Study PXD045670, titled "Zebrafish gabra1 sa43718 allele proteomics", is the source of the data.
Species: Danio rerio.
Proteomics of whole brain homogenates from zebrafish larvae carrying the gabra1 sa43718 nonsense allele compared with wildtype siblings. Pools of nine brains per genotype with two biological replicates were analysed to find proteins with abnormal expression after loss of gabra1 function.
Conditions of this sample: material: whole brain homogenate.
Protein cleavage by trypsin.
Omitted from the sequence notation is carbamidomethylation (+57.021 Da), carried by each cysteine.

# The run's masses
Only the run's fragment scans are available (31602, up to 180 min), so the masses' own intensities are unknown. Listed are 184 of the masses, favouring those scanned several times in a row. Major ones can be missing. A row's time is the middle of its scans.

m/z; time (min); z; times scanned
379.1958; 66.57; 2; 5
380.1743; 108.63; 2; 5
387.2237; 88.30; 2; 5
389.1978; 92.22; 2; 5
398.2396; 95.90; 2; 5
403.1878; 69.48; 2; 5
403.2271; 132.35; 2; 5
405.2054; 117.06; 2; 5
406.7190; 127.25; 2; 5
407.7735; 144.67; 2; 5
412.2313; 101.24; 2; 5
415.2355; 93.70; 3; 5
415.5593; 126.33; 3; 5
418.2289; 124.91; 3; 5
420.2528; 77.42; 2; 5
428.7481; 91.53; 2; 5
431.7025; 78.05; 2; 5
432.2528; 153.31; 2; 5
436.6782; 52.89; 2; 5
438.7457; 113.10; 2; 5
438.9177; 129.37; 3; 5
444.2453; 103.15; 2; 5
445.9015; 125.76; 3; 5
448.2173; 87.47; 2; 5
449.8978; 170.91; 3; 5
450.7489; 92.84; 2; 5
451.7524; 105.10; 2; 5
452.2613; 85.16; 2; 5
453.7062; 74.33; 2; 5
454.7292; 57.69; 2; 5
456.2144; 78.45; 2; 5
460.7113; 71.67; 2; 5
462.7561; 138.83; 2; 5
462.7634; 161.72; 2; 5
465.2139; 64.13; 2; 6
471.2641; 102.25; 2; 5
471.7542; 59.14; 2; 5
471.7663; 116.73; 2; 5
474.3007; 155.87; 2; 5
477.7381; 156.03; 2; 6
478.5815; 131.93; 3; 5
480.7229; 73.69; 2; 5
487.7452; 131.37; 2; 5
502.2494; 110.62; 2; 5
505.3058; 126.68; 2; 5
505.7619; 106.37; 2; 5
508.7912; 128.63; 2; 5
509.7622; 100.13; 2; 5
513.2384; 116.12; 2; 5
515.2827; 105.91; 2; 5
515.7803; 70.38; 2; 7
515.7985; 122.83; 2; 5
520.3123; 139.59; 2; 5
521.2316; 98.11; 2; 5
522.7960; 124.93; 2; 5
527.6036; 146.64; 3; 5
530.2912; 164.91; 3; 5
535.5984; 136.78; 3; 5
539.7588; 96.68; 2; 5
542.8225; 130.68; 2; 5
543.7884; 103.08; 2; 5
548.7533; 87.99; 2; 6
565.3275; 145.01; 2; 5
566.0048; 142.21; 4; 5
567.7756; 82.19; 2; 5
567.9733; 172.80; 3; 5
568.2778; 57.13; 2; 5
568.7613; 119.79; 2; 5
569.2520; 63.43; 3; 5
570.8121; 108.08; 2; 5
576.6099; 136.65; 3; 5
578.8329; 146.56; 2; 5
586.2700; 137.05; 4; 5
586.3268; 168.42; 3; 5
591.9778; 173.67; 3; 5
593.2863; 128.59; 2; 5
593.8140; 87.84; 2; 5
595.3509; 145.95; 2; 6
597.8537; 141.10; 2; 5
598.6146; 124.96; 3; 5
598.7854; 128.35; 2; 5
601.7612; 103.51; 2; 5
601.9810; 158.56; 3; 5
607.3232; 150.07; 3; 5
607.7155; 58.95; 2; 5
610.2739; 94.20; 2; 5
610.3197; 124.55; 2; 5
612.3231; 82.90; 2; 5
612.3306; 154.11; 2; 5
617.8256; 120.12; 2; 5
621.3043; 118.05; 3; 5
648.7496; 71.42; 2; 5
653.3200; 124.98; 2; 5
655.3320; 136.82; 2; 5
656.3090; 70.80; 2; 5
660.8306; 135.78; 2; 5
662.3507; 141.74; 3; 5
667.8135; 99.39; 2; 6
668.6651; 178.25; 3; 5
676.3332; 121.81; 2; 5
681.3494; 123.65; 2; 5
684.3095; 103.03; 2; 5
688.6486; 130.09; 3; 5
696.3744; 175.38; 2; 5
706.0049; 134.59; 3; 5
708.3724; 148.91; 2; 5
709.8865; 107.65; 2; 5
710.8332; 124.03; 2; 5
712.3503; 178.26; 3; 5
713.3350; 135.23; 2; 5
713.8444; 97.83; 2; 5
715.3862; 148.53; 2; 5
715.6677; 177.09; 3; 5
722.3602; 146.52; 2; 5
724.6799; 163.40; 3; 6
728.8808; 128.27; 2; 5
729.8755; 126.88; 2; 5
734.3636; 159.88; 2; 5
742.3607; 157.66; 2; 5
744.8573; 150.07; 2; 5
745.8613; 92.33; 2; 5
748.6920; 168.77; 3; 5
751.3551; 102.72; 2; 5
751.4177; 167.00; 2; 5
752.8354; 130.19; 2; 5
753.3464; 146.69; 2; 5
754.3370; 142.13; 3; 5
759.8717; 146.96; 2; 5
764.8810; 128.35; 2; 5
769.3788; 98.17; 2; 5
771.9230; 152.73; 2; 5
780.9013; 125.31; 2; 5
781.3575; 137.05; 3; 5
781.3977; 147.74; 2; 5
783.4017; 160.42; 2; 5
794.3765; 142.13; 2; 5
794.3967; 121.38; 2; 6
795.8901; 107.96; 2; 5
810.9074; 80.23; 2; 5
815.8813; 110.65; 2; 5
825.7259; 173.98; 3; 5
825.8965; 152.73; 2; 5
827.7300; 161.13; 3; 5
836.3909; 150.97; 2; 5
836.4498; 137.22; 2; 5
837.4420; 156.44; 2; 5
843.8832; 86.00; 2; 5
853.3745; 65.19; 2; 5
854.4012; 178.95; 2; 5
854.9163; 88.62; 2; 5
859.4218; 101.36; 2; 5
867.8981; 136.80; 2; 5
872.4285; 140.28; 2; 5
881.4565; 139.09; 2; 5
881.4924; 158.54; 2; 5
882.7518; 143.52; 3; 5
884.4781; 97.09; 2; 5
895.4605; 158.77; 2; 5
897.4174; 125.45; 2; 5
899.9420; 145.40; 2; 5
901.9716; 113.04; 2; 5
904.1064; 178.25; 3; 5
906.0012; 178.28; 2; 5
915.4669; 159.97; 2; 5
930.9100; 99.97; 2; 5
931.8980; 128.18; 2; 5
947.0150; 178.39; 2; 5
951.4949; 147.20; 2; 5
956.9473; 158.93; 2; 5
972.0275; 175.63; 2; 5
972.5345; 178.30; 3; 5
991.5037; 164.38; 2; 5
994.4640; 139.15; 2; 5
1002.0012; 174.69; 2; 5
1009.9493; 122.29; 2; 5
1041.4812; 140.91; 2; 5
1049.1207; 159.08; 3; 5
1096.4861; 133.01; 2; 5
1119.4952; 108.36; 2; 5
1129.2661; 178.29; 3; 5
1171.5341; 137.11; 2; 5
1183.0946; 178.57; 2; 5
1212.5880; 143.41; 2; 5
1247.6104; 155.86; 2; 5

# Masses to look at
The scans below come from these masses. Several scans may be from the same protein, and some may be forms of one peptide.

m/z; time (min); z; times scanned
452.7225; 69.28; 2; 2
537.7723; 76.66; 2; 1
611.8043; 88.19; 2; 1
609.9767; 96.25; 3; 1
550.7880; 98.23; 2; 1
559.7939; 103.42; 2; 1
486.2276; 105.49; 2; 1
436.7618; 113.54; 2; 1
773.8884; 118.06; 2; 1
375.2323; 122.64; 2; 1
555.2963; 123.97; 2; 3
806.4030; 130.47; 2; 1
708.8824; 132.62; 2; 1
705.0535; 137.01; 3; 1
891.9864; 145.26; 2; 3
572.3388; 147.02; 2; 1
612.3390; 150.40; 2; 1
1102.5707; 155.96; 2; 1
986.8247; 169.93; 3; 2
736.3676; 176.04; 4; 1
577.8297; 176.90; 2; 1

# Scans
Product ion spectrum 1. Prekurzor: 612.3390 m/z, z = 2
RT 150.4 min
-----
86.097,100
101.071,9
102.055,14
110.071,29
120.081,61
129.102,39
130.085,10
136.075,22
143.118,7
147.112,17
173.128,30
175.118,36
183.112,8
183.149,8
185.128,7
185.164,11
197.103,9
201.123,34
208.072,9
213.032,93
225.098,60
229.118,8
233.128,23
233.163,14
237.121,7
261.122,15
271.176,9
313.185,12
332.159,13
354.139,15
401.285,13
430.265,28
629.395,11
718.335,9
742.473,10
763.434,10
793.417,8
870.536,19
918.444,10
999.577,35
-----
Peak annotations:
175.118  y1 +R
401.285  y3 +IL
629.395  y5 +LD
742.473  y6 +I
870.536  y7 +Q
999.577  y8 +E
225.098  b2 +SH
354.139  b3 +E
271.176  y2-NH3
197.103  a2
86.097  Imm-L/I
101.071  Imm-Q
102.055  Imm-E
110.071  Imm-H
What it could be:
  SHEQILDILR | 0.99

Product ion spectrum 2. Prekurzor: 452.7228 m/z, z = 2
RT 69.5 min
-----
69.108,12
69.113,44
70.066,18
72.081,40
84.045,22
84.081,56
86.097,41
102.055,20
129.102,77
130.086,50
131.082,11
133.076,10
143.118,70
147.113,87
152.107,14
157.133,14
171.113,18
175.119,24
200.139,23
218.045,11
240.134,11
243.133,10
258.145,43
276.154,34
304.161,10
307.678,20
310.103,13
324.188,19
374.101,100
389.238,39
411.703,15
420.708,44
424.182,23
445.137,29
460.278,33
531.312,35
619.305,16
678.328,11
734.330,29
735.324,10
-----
Peak annotations:
175.119  y1 +R
304.161  y2 +E
619.305  y5 +SVE
734.330  y6 +D
171.113  b2 +AV
143.118  a2
258.145  a3
72.081  Imm-V
84.045  Imm-E-H2O
102.055  Imm-E
What it could be:
  AVDSVEER | 0.98

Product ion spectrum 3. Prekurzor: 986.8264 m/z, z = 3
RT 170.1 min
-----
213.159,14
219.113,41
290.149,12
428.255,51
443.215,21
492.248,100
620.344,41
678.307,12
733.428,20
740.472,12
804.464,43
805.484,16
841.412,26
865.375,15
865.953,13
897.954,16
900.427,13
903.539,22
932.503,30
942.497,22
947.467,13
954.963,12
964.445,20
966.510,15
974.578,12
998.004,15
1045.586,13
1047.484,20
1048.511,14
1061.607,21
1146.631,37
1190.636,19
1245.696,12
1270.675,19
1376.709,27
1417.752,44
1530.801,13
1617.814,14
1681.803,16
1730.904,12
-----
Peak annotations:
492.248  y4
620.344  y5 +K
733.428  y6 +L
804.464  y7 +A
903.539  y8 +V
974.578  y9 +A
1061.607  y10 +S
1190.636  y11 +E
1376.709  y13 +GE
219.113  b2 +FA
290.149  b3 +A
740.472  y7-CH4SO
What it could be:
  FAAGEEMLVTVLSAM[+31.9898]GEESAVALKPM[+15.9949]TK | 0.30
  FAAGEEMLVTVLSAM[+31.9898]GEESAVALKP[+15.9949]MTK | 0.05
  anything else | 0.65

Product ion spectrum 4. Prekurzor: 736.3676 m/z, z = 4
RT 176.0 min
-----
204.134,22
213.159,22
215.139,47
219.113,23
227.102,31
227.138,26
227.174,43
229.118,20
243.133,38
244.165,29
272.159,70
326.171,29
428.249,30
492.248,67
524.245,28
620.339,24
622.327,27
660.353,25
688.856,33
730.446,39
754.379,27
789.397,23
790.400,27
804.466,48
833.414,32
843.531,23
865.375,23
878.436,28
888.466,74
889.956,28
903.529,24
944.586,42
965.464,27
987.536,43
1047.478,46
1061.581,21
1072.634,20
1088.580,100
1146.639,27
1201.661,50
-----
Peak annotations:
492.248  y4
620.339  y5 +K
804.466  y7 +AL
903.529  y8 +V
660.353  y12++
688.856  y13++ +G
754.379  y14++ +M
833.414  y16++ +SA
889.956  y17++ +L
219.113  b2 +FA
865.375  b8
428.249  y4-CH4SO
1047.478  b10-H2O
272.159  internal LSA
What it could be:
  FAAGEEM[+15.9949]LVTVLSAMGEESAVALKPM[+15.9949]TK | 0.90

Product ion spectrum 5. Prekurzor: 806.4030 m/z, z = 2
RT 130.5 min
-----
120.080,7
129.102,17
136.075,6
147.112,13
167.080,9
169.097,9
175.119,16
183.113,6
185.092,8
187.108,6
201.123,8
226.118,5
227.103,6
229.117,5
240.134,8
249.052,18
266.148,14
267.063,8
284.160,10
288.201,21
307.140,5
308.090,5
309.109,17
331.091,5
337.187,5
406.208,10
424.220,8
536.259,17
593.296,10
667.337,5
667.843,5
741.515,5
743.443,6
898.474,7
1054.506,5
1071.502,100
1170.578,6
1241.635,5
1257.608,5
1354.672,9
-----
Peak annotations:
175.119  y1 +R
288.201  y2 +L
1071.502  y9
536.259  y9++
1170.578  y10 +V
1257.608  y11 +S
1354.672  y12 +P
187.108  b2 +VS
169.097  b2-H2O
240.134  b3-H2O
337.187  b4-H2O
424.220  b5-H2O
167.080  internal PS-H2O
185.092  internal PS
201.123  internal DL-CO
226.118  internal PQ
229.117  internal DL
266.148  internal PSV-H2O
284.160  internal PSV
What it could be:
  VSAPSVPQQEADDLR | 0.99

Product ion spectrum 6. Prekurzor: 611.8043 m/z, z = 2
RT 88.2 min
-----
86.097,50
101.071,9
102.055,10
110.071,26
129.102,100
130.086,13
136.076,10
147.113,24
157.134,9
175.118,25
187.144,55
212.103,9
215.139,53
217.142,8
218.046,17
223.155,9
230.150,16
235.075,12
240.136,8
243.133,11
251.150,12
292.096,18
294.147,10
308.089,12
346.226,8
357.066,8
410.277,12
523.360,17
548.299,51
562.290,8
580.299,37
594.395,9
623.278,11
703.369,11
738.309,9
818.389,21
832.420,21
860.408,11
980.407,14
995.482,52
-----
Peak annotations:
147.113  y1 +K
294.147  y2 +M[+15.9949]
215.139  b2 +TL
129.102  y1-H2O
130.086  y1-NH3
230.150  y2-CH4SO
187.144  a2
86.097  Imm-L/I
101.071  Imm-Q
102.055  Imm-E
What it could be:
  TLVQQEETM[+15.9949]K | 0.90

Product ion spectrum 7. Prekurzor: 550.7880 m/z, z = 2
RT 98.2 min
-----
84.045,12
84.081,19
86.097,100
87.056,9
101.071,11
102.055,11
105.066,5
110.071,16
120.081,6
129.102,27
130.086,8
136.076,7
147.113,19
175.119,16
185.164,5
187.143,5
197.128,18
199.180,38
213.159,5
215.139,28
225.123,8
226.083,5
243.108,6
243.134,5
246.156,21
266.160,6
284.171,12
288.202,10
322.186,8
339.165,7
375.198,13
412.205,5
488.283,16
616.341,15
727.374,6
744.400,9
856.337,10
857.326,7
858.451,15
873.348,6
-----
Peak annotations:
175.119  y1 +R
246.156  y2 +A
375.198  y3 +E
488.283  y4 +L
616.341  y5 +Q
744.400  y6 +Q
243.134  b2 +EL
727.374  y6-NH3
225.123  b2-H2O
339.165  b3-H2O
102.055  a1
215.139  a2
243.108  internal NQ
84.045  Imm-E-H2O
86.097  Imm-L/I
87.056  Imm-N
101.071  Imm-Q
What it could be:
  ELNQQLEAR | 0.99

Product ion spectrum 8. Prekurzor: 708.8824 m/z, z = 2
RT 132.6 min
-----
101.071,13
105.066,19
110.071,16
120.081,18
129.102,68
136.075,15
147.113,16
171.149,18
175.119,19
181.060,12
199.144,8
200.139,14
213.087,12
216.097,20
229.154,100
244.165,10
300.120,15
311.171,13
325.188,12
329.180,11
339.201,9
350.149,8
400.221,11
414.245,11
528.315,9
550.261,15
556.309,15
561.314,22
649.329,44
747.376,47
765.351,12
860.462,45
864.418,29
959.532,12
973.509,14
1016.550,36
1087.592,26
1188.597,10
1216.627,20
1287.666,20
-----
Peak annotations:
147.113  y1 +K
199.144  b2 +VV
129.102  y1-H2O
171.149  a2
101.071  Imm-Q
What it could be:
  VVEEQTALLEASK | 0.55
  KAENAWKPGMKR isolated at M+1 | 0.20
  anything else | 0.25

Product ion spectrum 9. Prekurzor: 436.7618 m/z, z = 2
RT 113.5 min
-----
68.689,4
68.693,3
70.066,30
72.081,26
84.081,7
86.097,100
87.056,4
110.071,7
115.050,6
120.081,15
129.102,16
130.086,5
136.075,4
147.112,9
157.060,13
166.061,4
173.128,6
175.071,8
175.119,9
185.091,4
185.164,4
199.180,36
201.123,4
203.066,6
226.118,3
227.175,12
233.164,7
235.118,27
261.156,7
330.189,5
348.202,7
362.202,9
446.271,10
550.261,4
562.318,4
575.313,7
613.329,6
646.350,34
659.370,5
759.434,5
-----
Peak annotations:
175.119  y1 +R
446.271  y4 +SAI
575.313  y5 +E
646.350  y6 +A
759.434  y7 +L
227.175  b2 +LL
199.180  a2
86.097  Imm-L/I
What it could be:
  LLAESAIR | 0.80
  anything else | 0.20
Further peaks fit a co-eluting peptide: SDPHIVPSITNK, charge 3, m/z 436.57; its peaks: y1 147.112, b2 203.066, y2 261.156, y3 362.202, b5 550.261, y5 562.318, y6 659.370

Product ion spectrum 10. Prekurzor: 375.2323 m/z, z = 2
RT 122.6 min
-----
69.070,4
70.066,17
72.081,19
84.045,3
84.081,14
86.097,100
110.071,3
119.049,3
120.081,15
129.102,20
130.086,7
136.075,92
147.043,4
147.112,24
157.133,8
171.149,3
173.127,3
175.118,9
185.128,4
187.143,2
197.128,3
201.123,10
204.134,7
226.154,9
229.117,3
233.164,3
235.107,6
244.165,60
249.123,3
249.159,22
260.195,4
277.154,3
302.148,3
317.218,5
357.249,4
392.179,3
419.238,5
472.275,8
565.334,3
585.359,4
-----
Peak annotations:
147.112  y1 +K
260.195  y2 +L
317.218  y3 +G
565.334  y5 +TF
185.128  b2 +IA
129.102  y1-H2O
130.086  y1-NH3
157.133  a2
84.081  Imm-K-NH3
86.097  Imm-L/I
120.081  Imm-F
What it could be:
  IATFGLK | 0.55
  anything else | 0.45

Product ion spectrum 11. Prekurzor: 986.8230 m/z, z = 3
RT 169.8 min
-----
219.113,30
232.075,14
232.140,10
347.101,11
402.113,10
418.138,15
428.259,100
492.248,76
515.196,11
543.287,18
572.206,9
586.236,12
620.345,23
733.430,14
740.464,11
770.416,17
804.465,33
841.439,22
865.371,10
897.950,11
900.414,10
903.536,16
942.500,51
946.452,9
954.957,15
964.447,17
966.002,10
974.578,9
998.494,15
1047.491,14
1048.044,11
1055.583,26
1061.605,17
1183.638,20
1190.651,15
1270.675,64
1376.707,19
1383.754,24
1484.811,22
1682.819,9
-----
Peak annotations:
492.248  y4
620.345  y5 +K
733.430  y6 +L
804.465  y7 +A
903.536  y8 +V
974.578  y9 +A
1061.605  y10 +S
1190.651  y11 +E
1376.707  y13 +GE
219.113  b2 +FA
740.464  y7-CH4SO
What it could be:
  FAAGEEMLVTVLSAM[+31.9898]GEESAVALKPM[+15.9949]TK | 0.30
  FAAGEEMLVTVLSAM[+31.9898]GEESAVALKP[+15.9949]MTK | 0.10
  anything else | 0.60

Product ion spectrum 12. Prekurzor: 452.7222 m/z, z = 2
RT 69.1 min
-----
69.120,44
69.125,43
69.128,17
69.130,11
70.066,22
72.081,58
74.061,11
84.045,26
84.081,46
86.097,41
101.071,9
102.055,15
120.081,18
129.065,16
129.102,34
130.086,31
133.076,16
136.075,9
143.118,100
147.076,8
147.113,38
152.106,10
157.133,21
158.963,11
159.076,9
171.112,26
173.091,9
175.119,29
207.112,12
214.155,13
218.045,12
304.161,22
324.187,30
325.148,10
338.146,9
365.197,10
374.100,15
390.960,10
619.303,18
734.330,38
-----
The same precursor as scan 2 and at about the same time. Recurring here: scan 2's b2, y1, y2, y5 and y6.
Peak annotations:
175.119  y1 +R
304.161  y2 +E
619.303  y5 +SVE
734.330  y6 +D
171.112  b2 +AV
143.118  a2
72.081  Imm-V
84.045  Imm-E-H2O
102.055  Imm-E
What it could be:
  AVDSVEER | 0.98

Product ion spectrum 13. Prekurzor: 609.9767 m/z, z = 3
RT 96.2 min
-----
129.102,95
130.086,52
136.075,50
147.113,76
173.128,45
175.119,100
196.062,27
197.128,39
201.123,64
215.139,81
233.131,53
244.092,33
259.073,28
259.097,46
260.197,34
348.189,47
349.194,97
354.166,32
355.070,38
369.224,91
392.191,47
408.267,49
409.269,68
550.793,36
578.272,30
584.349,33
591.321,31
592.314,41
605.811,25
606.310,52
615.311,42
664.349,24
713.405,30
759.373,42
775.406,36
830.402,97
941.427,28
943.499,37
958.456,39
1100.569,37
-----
Peak annotations:
175.119  y1 +R
369.224  y3 +PP
584.349  y5 +SK
713.405  y6 +E
1100.569  y10
550.793  y10++
664.349  y12++ +VQ
348.189  y6-H2O++
605.811  y11-H2O++
606.310  y11-NH3++
354.166  b3-H2O
215.139  a2
What it could be:
  EIEEVQGTTQESKPPR | 0.90

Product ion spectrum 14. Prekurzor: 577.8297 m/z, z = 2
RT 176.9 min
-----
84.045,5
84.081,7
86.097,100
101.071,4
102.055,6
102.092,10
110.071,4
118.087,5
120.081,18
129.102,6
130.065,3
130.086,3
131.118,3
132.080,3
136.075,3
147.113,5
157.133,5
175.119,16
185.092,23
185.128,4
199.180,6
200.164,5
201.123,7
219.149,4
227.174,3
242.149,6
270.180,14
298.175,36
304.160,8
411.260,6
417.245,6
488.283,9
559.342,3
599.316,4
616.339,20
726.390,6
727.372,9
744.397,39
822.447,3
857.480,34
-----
Peak annotations:
175.119  y1 +R
304.160  y2 +E
417.245  y3 +L
488.283  y4 +A
616.339  y5 +Q
744.397  y6 +Q
857.480  y7 +L
185.092  b2 +[+42.0106]-AA
298.175  b3 +L
411.260  b4 +L
599.316  y5-NH3
726.390  y6-H2O
727.372  y6-NH3
270.180  a3
157.133  internal AL-CO
185.128  internal AL
199.180  internal LL-CO
227.174  internal LL
242.149  internal LQ
84.045  Imm-E-H2O
86.097  Imm-L/I
101.071  Imm-Q
102.055  Imm-E
What it could be:
  [+42.0106]-AALLQQALER | 0.99

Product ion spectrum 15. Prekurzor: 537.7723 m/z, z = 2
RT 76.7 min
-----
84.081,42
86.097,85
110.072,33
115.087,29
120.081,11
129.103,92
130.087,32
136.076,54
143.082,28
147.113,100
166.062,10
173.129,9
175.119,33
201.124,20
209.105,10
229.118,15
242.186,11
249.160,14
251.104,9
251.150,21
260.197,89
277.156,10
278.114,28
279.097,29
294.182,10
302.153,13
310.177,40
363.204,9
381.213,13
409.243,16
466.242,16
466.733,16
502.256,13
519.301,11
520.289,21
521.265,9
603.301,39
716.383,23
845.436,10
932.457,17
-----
Peak annotations:
175.119  y1 +R
466.242  y3 +QY
603.301  y4 +H
302.153  y4++
716.383  y5 +L
845.436  y6 +E
932.457  y7 +S
466.733  y7++
502.256  y8++ +A
143.082  b2 +AA
115.087  a2
86.097  Imm-L/I
110.072  Imm-H
136.076  Imm-Y
What it could be:
  AASELHQYR | 0.99

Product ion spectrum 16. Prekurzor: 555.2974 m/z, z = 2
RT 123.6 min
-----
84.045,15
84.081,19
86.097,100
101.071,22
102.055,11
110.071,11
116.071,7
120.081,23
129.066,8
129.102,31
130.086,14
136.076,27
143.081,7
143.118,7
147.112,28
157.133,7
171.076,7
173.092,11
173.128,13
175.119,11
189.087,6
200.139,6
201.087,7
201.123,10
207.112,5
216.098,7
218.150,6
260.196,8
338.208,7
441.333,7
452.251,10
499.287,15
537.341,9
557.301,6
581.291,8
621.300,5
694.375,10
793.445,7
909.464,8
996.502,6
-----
Peak annotations:
147.112  y1 +K
452.251  y4 +FAS
581.291  y5 +E
694.375  y6 +L
909.464  y8 +SQ
996.502  y9 +S
201.123  b2 +LS
129.102  y1-H2O
130.086  y1-NH3
173.128  a2
216.098  internal SQ
84.045  Imm-E-H2O
84.081  Imm-K-NH3
86.097  Imm-L/I
101.071  Imm-Q
102.055  Imm-E
120.081  Imm-F
What it could be:
  LSSQLEFASK | 0.98

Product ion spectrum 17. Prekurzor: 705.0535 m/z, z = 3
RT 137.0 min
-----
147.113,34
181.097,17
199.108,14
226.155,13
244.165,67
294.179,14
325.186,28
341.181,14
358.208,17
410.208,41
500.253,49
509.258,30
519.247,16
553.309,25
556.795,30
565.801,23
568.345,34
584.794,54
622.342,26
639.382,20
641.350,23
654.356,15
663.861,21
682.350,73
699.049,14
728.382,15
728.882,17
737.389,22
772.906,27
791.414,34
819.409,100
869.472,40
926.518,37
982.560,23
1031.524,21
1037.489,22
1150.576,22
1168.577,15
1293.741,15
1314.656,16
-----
Peak annotations:
147.113  y1 +K
1314.656  y12
699.049  precursor-NH3+++
What it could be:
  KLEADIKPLQEANGELSEK isolated at M+1 | 0.40
  anything else | 0.60

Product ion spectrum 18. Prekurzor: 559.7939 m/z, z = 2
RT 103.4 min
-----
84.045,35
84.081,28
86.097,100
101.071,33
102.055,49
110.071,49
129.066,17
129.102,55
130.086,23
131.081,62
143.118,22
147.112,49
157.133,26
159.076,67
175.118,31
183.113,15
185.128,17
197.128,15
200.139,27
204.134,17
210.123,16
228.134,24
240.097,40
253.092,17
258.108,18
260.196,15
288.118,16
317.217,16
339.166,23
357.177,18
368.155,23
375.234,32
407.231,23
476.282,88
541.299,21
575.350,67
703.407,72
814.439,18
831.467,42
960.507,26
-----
Peak annotations:
175.118  y1 +R
375.234  y3 +SL
476.282  y4 +T
575.350  y5 +V
703.407  y6 +Q
831.467  y7 +Q
960.507  y8 +E
159.076  b2 +SA
288.118  b3 +E
814.439  y7-NH3
407.231  y7-H2O++
131.081  a2
200.139  internal QV-CO
228.134  internal QV
240.097  internal EQ-H2O
258.108  internal EQ
84.045  Imm-E-H2O
86.097  Imm-L/I
101.071  Imm-Q
102.055  Imm-E
What it could be:
  SAEQQVTSLR | 0.99

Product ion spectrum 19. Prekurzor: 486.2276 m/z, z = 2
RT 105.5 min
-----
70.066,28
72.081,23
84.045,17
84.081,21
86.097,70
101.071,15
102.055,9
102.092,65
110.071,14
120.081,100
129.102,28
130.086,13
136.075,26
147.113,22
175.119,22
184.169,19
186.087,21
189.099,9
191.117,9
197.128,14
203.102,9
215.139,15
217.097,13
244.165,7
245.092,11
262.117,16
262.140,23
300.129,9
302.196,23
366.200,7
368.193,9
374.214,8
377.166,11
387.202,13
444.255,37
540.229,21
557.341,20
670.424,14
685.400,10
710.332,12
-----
Peak annotations:
147.113  y1 +K
262.140  y2 +D
377.166  y3 +D
540.229  y4 +Y
710.332  y6 +AV
262.117  b2 +FN
129.102  y1-H2O
130.086  y1-NH3
245.092  b2-NH3
72.081  Imm-V
84.081  Imm-K-NH3
120.081  Imm-F
136.075  Imm-Y
What it could be:
  FNAVYDDK | 0.99

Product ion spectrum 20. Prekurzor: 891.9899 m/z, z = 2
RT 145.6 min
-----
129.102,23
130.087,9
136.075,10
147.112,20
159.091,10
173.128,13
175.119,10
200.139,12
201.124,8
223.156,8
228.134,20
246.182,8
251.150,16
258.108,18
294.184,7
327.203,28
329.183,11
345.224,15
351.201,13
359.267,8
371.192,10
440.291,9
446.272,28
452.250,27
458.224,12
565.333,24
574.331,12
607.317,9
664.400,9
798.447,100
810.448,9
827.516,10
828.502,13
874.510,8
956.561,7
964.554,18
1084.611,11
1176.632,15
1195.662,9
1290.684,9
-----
Peak annotations:
147.112  y1 +K
246.182  y2 +V
359.267  y3 +L
828.502  y7
956.561  y8 +Q
1084.611  y9 +Q
201.124  b2 +SI
329.183  b3 +Q
458.224  b4 +E
129.102  y1-H2O
130.087  y1-NH3
1195.662  y10-NH3
173.128  a2
371.192  internal IQE
440.291  internal NLLV
What it could be:
  SIQELQQQNQNLLVK | 0.99

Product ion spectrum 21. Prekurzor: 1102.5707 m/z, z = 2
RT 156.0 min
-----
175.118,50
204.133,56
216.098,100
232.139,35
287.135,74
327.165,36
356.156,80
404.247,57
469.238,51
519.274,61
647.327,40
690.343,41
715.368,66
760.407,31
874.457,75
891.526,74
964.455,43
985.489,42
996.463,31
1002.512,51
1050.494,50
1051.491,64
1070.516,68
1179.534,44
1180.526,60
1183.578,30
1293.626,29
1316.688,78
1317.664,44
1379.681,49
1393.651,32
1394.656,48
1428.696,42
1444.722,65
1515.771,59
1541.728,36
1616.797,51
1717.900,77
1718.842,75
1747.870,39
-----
Peak annotations:
204.133  y2 +GK
404.247  y4 +SL
519.274  y5 +D
647.327  y6 +Q
760.407  y7 +L
874.457  y8 +N
1002.512  y9 +Q
1316.688  y12 +SQV
1515.771  y14 +AQ
1616.797  y15 +T
1717.900  y16 +T
216.098  b2 +SQ
287.135  b3 +A
1444.722  b14
985.489  y9-NH3
356.156  b4-H2O
469.238  b5-H2O
What it could be:
  SQASITTAQSQVQNLQDSLGK | 0.90

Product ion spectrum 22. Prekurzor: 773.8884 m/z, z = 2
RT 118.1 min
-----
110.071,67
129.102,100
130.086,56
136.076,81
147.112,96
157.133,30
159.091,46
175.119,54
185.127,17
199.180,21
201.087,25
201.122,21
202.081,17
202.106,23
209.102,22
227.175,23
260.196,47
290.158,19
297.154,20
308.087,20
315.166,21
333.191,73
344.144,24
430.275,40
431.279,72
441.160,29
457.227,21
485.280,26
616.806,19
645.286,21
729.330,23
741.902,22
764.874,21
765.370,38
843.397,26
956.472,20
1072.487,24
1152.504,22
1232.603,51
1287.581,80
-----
Peak annotations:
147.112  y1 +K
260.196  y2 +L
843.397  b7
956.472  b8 +L
1287.581  b11 +SED
129.102  y1-H2O
130.086  y1-NH3
764.874  precursor-H2O++
765.370  precursor-NH3++
297.154  internal NLS-H2O
315.166  internal NLS
What it could be:
  RSQEVENLSEDLK | 0.90

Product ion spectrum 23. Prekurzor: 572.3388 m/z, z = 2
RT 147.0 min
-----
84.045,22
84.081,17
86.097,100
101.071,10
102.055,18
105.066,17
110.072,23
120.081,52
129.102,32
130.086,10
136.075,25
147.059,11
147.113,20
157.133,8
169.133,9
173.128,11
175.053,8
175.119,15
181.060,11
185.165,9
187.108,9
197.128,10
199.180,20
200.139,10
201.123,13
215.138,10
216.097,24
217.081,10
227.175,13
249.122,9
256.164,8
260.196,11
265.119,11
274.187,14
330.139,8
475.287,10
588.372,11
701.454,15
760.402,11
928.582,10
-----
Peak annotations:
147.113  y1 +K
260.196  y2 +L
475.287  y4 +TN
588.372  y5 +L
701.454  y6 +L
928.582  y8 +NL
216.097  b2 +SQ
330.139  b3 +N
129.102  y1-H2O
130.086  y1-NH3
84.045  Imm-Q-NH3
84.081  Imm-K-NH3
86.097  Imm-L/I
101.071  Imm-Q
What it could be:
  SQNLLLTNLK | 0.99

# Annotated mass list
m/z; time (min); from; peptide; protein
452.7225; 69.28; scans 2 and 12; AVDSVEER; tpra
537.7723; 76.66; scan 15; AASELHQYR; tpra
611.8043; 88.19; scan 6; TLVQQEETM[+15.9949]K; tpra
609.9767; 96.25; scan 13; EIEEVQGTTQESKPPR; tpra
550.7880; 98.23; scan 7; ELNQQLEAR; tpra
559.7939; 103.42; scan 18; SAEQQVTSLR; tpra
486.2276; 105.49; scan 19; FNAVYDDK; sult2st2
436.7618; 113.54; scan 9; LLAESAIR (uncertain); tpra, if the peptide is right
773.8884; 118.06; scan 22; RSQEVENLSEDLK; tpra
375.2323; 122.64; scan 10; IATFGLK (uncertain); -
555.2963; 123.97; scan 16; LSSQLEFASK; tpra
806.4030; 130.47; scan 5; VSAPSVPQQEADDLR; tpra
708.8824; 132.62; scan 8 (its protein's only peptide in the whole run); VVEEQTALLEASK (uncertain); kif15, if the peptide is right (rests on one peptide)
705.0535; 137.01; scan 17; KLEADIKPLQEANGELSEK isolated at M+1 (only a guess); tpra, if the peptide is right
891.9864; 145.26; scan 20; SIQELQQQNQNLLVK; tpra
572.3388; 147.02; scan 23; SQNLLLTNLK; tpra
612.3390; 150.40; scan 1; SHEQILDILR; tpra
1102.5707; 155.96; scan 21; SQASITTAQSQVQNLQDSLGK; tpra
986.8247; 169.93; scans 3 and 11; FAAGEEMLVTVLSAM[+31.9898]GEESAVALKPM[+15.9949]TK (only a guess); eif5a, if the peptide is right
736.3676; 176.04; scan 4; FAAGEEM[+15.9949]LVTVLSAMGEESAVALKPM[+15.9949]TK; eif5a
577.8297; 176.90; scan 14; [+42.0106]-AALLQQALER; tpra

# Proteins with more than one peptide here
- Scans 1, 2, 5, 6, 7, 12, 13, 14, 15, 16, 18, 20, 21, 22 and 23: 14 peptides of Nucleoprotein TPR (tpra, A0A8M3AQ68). These scans cover residues 2-11, 94-109, 128-140, 535-549, 704-713, 801-810, 886-895, 918-932, 993-1001, 1019-1026, 1114-1122, 1187-1196, 1250-1259 and 1380-1400 of its 2350 residues. Scans 9 and 17 may belong here too.